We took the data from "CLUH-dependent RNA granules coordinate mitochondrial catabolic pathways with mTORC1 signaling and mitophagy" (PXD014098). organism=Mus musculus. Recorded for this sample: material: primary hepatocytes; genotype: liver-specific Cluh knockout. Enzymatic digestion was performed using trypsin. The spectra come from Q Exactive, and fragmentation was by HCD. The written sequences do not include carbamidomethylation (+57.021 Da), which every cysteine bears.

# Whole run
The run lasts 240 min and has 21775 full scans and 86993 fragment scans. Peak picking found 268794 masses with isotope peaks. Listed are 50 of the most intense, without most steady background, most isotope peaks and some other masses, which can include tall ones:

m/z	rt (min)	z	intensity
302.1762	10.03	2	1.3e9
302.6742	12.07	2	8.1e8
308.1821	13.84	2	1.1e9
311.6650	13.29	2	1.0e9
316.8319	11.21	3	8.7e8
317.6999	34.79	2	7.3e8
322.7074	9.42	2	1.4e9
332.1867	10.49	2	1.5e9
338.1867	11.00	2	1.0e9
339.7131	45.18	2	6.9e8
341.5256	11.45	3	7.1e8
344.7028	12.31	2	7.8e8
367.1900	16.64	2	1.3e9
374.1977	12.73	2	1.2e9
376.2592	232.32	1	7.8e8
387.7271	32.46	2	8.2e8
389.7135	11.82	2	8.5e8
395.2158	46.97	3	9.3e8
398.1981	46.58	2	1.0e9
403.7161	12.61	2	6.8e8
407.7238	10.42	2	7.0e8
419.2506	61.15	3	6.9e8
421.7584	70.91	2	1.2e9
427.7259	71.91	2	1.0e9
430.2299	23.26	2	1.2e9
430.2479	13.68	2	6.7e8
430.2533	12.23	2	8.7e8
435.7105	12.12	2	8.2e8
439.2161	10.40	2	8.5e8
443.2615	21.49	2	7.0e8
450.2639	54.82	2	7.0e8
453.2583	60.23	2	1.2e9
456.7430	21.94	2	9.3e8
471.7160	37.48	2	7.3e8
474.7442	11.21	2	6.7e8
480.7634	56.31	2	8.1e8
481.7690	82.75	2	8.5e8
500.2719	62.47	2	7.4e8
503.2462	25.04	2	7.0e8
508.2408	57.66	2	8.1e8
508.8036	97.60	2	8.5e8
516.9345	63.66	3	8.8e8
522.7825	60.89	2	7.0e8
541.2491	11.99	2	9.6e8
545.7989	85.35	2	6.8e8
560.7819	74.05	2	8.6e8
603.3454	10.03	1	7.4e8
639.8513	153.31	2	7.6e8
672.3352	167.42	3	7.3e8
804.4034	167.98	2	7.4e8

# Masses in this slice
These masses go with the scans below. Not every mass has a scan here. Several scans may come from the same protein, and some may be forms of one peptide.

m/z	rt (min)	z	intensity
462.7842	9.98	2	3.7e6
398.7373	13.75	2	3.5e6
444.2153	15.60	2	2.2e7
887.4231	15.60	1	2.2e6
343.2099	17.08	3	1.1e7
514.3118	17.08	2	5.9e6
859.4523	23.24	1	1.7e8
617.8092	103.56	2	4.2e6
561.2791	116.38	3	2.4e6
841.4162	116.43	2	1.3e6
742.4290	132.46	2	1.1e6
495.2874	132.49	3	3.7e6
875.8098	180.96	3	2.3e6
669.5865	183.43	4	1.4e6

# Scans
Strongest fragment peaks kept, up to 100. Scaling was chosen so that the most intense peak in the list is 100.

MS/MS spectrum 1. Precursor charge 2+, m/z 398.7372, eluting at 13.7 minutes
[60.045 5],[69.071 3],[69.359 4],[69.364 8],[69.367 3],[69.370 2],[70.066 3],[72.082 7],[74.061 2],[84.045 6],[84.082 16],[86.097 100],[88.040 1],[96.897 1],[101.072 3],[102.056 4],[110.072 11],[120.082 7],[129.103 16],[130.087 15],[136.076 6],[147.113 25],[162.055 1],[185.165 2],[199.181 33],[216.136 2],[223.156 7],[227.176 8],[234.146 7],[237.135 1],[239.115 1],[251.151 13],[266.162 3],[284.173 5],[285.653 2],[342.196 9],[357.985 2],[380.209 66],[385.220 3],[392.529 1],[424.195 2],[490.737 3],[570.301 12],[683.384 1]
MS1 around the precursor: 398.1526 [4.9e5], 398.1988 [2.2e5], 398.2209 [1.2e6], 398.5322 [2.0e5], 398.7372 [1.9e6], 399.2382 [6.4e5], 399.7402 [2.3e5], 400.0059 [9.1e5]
Call: ILGQTHK
Reliability: fairly high, 95%
Could also be: n/a
Assignments: 147.113 y(1), 284.173 y(2), 385.220 y(3), 570.301 y(5), 285.653 y(5)++, 683.384 y(6), 342.196 y(6)++, 227.176 b(2), 129.103 y(1)-H2O, 130.087 y(1)-NH3, 266.162 y(2)-H2O, 199.181 a(2), 239.115 int TH, 424.195 int GQTH, 74.061 immonium T, 84.045 immonium Q-NH3, 84.082 immonium K-NH3, 86.097 immonium L/I, 101.072 immonium Q, 110.072 immonium H

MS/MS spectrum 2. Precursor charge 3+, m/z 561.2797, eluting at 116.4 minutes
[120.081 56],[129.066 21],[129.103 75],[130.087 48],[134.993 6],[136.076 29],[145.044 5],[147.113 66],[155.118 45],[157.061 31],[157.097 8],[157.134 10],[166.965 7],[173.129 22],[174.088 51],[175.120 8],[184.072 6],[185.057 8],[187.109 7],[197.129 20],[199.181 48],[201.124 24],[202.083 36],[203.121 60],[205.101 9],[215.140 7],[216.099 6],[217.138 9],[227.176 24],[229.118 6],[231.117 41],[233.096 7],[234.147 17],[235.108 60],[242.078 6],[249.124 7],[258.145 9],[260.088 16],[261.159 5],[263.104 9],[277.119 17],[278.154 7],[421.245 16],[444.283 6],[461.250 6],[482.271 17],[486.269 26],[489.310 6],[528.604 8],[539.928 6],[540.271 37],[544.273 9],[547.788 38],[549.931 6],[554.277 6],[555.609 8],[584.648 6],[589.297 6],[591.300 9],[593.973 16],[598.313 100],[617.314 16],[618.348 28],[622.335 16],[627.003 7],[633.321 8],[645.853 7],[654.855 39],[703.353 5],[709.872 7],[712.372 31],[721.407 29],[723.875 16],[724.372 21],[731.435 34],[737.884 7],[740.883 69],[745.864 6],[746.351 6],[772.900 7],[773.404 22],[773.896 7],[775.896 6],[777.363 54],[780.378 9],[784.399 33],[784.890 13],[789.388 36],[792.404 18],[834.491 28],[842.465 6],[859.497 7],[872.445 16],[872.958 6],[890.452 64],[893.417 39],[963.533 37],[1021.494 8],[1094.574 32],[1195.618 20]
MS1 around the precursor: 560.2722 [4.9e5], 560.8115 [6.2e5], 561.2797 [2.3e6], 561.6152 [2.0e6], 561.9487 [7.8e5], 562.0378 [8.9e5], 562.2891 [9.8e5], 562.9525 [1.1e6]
Call: NSGDLTMEIVRTSMK
Reliability: high, 99%
Could also be: n/a
Assignments: 147.113 y(1), 278.154 y(2), 622.335 y(5), 721.407 y(6), 834.491 y(7), 963.533 y(8), 482.271 y(8)++, 1094.574 y(9), 547.788 y(9)++, 1195.618 y(10), 598.313 y(10)++, 654.855 y(11)++, 712.372 y(12)++, 740.883 y(13)++, 784.399 y(14)++, 202.083 b(2), 129.103 y(1)-H2O, 130.087 y(1)-NH3, 645.853 y(11)-H2O++, 184.072 b(2)-H2O, 185.057 b(2)-NH3, 242.078 b(3)-NH3, 174.088 a(2), 555.609 precursor-NH3+++, 260.088 int SGD

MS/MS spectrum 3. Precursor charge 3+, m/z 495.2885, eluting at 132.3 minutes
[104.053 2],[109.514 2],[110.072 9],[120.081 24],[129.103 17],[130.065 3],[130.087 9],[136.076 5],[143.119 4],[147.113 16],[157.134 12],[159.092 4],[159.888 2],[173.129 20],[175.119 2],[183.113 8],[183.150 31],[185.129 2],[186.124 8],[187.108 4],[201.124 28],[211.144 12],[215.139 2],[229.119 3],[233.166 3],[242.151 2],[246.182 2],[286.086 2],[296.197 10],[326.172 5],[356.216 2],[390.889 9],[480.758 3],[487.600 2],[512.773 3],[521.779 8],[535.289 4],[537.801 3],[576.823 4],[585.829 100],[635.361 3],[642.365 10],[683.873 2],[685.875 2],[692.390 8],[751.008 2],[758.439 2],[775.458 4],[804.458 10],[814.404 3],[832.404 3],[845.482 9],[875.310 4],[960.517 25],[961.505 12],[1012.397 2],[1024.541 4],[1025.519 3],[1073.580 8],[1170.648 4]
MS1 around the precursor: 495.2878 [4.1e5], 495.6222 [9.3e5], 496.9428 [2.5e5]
Call: ISIPLDSNLRLDK
Reliability: high, 99%
Could also be: n/a
Assignments: 147.113 y(1), 758.439 y(6), 845.482 y(7), 960.517 y(8), 480.758 y(8)++, 1073.580 y(9), 1170.648 y(10), 585.829 y(10)++, 390.889 y(10)+++, 642.365 y(11)++, 685.875 y(12)++, 201.124 b(2), 129.103 y(1)-H2O, 130.087 y(1)-NH3, 576.823 y(10)-H2O++, 183.113 b(2)-H2O, 296.197 b(3)-H2O, 173.129 a(2), 183.150 int IP-CO, 211.144 int IP, 229.119 int LD, 326.172 int PLD

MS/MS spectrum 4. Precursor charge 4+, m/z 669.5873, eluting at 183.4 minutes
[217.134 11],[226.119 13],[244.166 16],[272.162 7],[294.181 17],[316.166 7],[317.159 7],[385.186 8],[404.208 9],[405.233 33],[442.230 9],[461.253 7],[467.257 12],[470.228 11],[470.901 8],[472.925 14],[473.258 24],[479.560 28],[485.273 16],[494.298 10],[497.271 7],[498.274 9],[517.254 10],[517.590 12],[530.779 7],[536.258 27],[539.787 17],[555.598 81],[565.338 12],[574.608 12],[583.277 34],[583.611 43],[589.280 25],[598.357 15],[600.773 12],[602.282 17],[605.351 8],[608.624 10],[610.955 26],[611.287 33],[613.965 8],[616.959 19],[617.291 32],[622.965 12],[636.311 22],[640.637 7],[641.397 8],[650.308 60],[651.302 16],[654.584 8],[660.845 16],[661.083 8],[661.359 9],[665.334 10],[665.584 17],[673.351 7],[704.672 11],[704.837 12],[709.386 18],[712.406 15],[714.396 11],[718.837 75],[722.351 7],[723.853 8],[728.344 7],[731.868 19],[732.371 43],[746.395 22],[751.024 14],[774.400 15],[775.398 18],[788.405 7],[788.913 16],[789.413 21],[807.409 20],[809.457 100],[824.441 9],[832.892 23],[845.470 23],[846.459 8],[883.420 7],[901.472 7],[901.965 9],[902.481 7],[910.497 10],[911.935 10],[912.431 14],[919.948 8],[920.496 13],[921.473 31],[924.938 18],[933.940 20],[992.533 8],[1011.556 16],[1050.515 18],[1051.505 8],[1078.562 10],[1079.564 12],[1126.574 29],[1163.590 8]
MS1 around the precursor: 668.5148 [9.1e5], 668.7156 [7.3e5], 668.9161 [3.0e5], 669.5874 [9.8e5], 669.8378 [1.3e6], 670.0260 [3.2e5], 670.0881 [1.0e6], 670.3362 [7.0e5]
Call: RWCERPEWVHLDTTPFASLFK
Reliability: high, 99%
Could also be: n/a
Assignments: 294.181 y(2), 494.298 y(4), 565.338 y(5), 712.406 y(6), 809.457 y(7), 405.233 y(7)++, 910.497 y(8), 1011.556 y(9), 1126.574 y(10), 600.773 b(8)++, 650.308 b(9)++, 718.837 b(10)++, 479.560 b(10)+++, 517.254 b(11)+++, 832.892 b(12)++, 555.598 b(12)+++, 883.420 b(13)++, 589.280 b(13)+++, 933.940 b(14)++, 622.965 b(14)+++, 497.271 y(9)-H2O++, 924.938 b(14)-H2O++, 665.334 precursor-NH3++++, 272.162 int ASL, 316.166 int PFA, 517.590 b(11)+++ isotope, 665.584 precursor-NH3++++ isotope

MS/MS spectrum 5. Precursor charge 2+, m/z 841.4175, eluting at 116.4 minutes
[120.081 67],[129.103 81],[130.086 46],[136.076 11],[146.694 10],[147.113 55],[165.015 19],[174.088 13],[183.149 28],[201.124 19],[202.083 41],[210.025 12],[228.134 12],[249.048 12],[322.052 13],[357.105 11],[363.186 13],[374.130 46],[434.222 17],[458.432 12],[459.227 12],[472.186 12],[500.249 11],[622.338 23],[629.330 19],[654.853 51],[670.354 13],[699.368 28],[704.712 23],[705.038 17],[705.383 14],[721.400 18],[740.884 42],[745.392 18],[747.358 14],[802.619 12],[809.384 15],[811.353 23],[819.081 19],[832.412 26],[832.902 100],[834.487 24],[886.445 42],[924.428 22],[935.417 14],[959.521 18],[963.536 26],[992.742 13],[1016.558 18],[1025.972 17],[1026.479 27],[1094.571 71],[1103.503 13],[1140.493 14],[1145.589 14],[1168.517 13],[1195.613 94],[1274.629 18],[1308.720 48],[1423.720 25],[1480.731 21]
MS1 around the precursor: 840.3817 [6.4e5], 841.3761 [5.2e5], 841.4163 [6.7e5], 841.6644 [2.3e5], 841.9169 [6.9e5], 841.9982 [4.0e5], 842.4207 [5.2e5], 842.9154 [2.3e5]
Same neutral mass as scan 2, in a different charge state and at about the same time. Shared peaks include that scan's y(5), y(6), y(7), y(8), y(9), y(10), y(11)++ and y(13)++.
Call: NSGDLTMEIVRTSMK
Reliability: high, 99%
Could also be: n/a
Assignments: 147.113 y(1), 622.338 y(5), 721.400 y(6), 834.487 y(7), 963.536 y(8), 1094.571 y(9), 1195.613 y(10), 1308.720 y(11), 654.853 y(11)++, 1423.720 y(12), 1480.731 y(13), 740.884 y(13)++, 202.083 b(2), 374.130 b(4), 129.103 y(1)-H2O, 130.086 y(1)-NH3, 357.105 b(4)-NH3, 174.088 a(2), 832.412 precursor-H2O++, 832.902 precursor-NH3++

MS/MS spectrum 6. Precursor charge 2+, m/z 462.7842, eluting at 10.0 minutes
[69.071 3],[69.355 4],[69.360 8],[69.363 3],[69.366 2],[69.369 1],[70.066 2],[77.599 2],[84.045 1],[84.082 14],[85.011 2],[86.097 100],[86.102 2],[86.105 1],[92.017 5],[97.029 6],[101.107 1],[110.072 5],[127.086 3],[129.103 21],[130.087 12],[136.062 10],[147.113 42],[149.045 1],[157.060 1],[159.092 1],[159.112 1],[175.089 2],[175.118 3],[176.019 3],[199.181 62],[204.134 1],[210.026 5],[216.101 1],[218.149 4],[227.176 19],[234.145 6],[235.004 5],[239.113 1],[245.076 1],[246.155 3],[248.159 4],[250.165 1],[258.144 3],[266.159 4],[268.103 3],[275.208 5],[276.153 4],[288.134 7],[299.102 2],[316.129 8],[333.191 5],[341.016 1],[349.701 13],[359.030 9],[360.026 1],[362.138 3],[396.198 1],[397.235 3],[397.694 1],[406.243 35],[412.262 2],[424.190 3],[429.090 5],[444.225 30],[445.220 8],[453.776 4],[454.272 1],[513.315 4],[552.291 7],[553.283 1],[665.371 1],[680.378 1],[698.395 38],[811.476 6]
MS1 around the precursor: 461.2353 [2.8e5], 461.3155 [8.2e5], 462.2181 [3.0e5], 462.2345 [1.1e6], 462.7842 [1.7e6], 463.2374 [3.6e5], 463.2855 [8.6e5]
Relative to scan 1, this peptide measures about 128.09 Da heavier. The peaks in common include scan 1's b(2) and y(1). Moved by the same mass, divided by the ion's charge: scan 1's y(3) to 513.315 (y(4) here), y(5) to 698.395 (y(6) here), y(5)++ to 349.701 (y(6)++ here), y(6) to 811.476 (y(7) here), y(6)++ to 406.243 (y(7)++ here).
Call: ILGQTHKK
Reliability: low, 60%
Could also be: something else (low, 40%)
Assignments: 147.113 y(1), 275.208 y(2), 513.315 y(4), 698.395 y(6), 349.701 y(6)++, 811.476 y(7), 406.243 y(7)++, 227.176 b(2), 129.103 y(1)-H2O, 130.087 y(1)-NH3, 248.159 y(4)-H2O++, 680.378 y(6)-H2O, 397.235 y(7)-H2O++, 199.181 a(2), 453.776 precursor-H2O++, 454.272 precursor-NH3++, 239.113 int TH, 266.159 int HK, 84.045 immonium Q-NH3, 84.082 immonium K-NH3, 86.097 immonium L/I, 101.107 immonium K, 110.072 immonium H

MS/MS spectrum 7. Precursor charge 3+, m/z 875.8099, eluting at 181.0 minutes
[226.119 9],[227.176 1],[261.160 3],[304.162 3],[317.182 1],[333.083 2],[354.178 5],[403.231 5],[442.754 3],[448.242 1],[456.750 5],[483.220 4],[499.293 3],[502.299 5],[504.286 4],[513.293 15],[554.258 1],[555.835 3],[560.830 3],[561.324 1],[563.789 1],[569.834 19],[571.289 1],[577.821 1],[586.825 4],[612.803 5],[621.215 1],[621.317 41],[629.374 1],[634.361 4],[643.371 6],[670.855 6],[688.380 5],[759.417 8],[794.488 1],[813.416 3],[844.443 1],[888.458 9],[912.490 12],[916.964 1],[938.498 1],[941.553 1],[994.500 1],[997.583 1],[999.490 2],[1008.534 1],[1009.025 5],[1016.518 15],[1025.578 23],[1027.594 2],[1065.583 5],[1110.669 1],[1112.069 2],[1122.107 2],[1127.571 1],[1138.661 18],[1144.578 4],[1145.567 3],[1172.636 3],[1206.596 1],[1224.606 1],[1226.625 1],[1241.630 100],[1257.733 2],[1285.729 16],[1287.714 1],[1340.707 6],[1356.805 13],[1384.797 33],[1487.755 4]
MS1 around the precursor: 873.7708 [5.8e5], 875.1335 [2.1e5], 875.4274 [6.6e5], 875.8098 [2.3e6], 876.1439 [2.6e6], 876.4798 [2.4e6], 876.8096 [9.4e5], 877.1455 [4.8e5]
Call: SSGLPRNTVILFVPQQEAWVVER
Reliability: high, 99%
Could also be: n/a
Assignments: 304.162 y(2), 403.231 y(3), 502.299 y(4), 688.380 y(5), 759.417 y(6), 888.458 y(7), 1016.518 y(8), 1144.578 y(9), 1241.630 y(10), 621.317 y(10)++, 1340.707 y(11), 670.855 y(11)++, 1487.755 y(12), 813.416 b(8), 912.490 b(9), 456.750 b(9)++, 1025.578 b(10), 513.293 b(10)++, 1138.661 b(11), 569.834 b(11)++, 1285.729 b(12), 643.371 b(12)++, 1384.797 b(13), 999.490 y(8)-NH3, 563.789 y(9)-H2O++, 1224.606 y(10)-NH3, 612.803 y(10)-NH3++, 504.286 b(10)-H2O++, 560.830 b(11)-H2O++, 561.324 b(11)-NH3++, 634.361 b(12)-H2O++, 997.583 a(10), 1110.669 a(11), 1257.733 a(12), 1356.805 a(13), 226.119 int PQ, 227.176 int IL, 261.160 int LF, 354.178 int PQQ, 483.220 int PQQE, 554.258 int PQQEA

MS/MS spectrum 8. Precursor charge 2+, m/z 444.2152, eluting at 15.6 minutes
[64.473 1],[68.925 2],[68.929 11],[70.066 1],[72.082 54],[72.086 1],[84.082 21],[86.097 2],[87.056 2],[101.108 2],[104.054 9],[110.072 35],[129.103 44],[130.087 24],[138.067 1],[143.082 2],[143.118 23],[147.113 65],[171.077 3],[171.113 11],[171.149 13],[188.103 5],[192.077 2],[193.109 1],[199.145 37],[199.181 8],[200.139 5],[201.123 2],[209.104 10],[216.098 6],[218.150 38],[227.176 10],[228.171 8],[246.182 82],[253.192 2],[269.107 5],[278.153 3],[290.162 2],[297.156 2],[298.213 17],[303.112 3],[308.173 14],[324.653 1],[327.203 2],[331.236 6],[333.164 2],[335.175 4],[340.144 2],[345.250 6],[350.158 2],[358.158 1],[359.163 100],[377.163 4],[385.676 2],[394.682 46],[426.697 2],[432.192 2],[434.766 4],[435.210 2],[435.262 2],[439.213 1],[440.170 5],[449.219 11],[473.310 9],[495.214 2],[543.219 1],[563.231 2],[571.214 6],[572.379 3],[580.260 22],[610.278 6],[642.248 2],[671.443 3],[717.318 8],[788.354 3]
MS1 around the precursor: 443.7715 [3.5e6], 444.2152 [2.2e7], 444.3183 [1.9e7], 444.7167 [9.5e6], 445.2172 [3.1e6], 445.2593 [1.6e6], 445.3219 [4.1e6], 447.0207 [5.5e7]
Call: VAHMNGMK
Reliability: high, 99%
Could also be: n/a
Assignments: 147.113 y(1), 278.153 y(2), 335.175 y(3), 449.219 y(4), 580.260 y(5), 717.318 y(6), 359.163 y(6)++, 788.354 y(7), 394.682 y(7)++, 171.113 b(2), 308.173 b(3), 439.213 b(4), 610.278 b(6), 129.103 y(1)-H2O, 130.087 y(1)-NH3, 432.192 y(4)-NH3, 563.231 y(5)-NH3, 290.162 b(3)-H2O, 143.118 a(2), 435.210 precursor-H2O++, 209.104 int AH, 269.107 int HM, 303.112 int MNG, 340.144 int AHM, 440.170 int HMNG, 72.082 immonium V, 84.082 immonium K-NH3, 87.056 immonium N, 101.108 immonium K, 104.054 immonium M, 110.072 immonium H

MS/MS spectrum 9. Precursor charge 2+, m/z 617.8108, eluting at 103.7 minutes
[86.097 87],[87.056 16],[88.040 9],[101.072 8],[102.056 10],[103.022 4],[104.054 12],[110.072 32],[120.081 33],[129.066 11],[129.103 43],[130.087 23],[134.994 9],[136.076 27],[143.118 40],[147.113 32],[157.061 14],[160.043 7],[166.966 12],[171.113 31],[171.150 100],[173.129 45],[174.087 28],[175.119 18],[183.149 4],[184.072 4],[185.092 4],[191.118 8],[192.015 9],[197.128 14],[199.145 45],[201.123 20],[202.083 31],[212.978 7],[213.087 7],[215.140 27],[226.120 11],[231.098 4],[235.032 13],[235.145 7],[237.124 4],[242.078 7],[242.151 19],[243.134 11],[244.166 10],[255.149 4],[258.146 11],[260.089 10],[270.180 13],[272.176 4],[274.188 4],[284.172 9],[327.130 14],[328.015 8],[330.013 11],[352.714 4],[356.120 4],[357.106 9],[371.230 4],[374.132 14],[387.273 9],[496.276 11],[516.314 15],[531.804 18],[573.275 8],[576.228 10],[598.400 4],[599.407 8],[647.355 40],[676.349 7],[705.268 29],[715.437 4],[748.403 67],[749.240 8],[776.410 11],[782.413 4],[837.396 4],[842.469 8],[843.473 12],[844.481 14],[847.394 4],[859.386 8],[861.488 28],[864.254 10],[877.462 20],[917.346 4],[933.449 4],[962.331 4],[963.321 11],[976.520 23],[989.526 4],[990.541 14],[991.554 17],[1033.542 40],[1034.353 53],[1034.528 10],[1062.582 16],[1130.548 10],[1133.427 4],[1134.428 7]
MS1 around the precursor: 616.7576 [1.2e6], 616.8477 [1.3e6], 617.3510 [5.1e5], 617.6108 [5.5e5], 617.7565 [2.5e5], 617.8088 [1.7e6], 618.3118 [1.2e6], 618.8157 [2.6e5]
Relative to scan 2, the neutral mass is about 447.21 Da lighter. Shared peaks include scan 2's b(2). Moved by the same mass: scan 2's y(5) to 175.119 (y(1) here), y(6) to 274.188 (y(2) here), y(7) to 387.273 (y(3) here), y(8) to 516.314 (y(4) here), y(9) to 647.355 (y(5) here).
Call: NSGDLTMEIVR
Reliability: high, 99%
Could also be: n/a
Assignments: 175.119 y(1), 274.188 y(2), 387.273 y(3), 516.314 y(4), 647.355 y(5), 748.403 y(6), 861.488 y(7), 976.520 y(8), 1033.542 y(9), 202.083 b(2), 374.132 b(4), 843.473 y(7)-H2O, 184.072 b(2)-H2O, 242.078 b(3)-NH3, 356.120 b(4)-H2O, 357.106 b(4)-NH3, 87.056 a(1), 174.087 a(2), 260.089 int SGD, 86.097 immonium L/I, 88.040 immonium D, 102.056 immonium E, 104.054 immonium M

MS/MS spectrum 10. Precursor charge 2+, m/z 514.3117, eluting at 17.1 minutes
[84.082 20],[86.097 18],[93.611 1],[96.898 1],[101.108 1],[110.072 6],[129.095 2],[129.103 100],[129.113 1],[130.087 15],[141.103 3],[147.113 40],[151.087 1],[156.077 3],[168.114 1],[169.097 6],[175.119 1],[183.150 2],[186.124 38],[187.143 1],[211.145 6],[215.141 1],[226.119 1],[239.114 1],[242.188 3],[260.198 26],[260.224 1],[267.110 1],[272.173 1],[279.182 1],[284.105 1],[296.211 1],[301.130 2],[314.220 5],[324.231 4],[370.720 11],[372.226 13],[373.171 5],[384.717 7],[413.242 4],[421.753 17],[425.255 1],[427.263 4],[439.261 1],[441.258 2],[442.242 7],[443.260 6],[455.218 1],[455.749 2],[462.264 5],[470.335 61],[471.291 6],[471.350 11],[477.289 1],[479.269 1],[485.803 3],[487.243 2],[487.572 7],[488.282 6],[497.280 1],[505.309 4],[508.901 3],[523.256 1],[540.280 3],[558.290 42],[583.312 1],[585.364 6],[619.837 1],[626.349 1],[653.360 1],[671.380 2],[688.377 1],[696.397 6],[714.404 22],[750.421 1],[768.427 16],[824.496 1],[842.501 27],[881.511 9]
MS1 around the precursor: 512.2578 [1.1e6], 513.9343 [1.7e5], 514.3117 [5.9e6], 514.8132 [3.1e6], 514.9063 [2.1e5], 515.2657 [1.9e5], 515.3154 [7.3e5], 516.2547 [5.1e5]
Call: GKKEDPIIK
Reliability: high, 99%
Could also be: n/a
Assignments: 147.113 y(1), 260.198 y(2), 470.335 y(4), 585.364 y(5), 714.404 y(6), 842.501 y(7), 421.753 y(7)++, 485.803 y(8)++, 186.124 b(2), 314.220 b(3), 443.260 b(4), 558.290 b(5), 768.427 b(7), 384.717 b(7)++, 881.511 b(8), 441.258 b(8)++, 129.103 y(1)-H2O, 130.087 y(1)-NH3, 242.188 y(2)-H2O, 696.397 y(6)-H2O, 824.496 y(7)-H2O, 413.242 y(7)-NH3++, 477.289 y(8)-NH3++, 168.114 b(2)-H2O, 169.097 b(2)-NH3, 296.211 b(3)-H2O, 425.255 b(4)-H2O, 540.280 b(5)-H2O, 750.421 b(7)-H2O, 505.309 precursor-H2O++, 183.150 int PI-CO, 211.145 int PI, 324.231 int PII, 373.171 int KED, 455.218 int EDPI, 84.082 immonium K-NH3, 86.097 immonium L/I, 101.108 immonium K

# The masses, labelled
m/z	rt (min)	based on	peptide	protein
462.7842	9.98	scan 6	ILGQTHKK (uncertain)	G6pc1, if the peptide is right
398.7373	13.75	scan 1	ILGQTHK	G6pc1
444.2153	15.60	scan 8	VAHMNGMK	Slc22a27
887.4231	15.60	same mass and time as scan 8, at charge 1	VAHMNGMK	Slc22a27
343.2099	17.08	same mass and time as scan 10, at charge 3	GKKEDPIIK	Slc22a27
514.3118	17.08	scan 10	GKKEDPIIK	Slc22a27
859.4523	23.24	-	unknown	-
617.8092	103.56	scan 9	NSGDLTMEIVR	Slc22a27
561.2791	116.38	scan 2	NSGDLTMEIVRTSMK	Slc22a27
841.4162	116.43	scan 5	NSGDLTMEIVRTSMK	Slc22a27
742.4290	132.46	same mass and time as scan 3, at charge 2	ISIPLDSNLRLDK	a variant or close relative of Slc22a27
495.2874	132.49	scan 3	ISIPLDSNLRLDK	a variant or close relative of Slc22a27
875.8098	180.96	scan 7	SSGLPRNTVILFVPQQEAWVVER	Stoml2
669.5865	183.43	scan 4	RWCERPEWVHLDTTPFASLFK	G6pc1

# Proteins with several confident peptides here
- Scans 1 and 4: 2 peptides of Glucose-6-phosphatase catalytic subunit 1 (G6pc1, P35576). These scans cover residues 243-263 and 348-354 of its 357 residues. Scan 6 may belong here too.
- Scans 2, 3, 5, 8, 9 and 10: 5 peptides of Solute carrier family 22 member 27 (Slc22a27, Q76M72) or of its close relatives.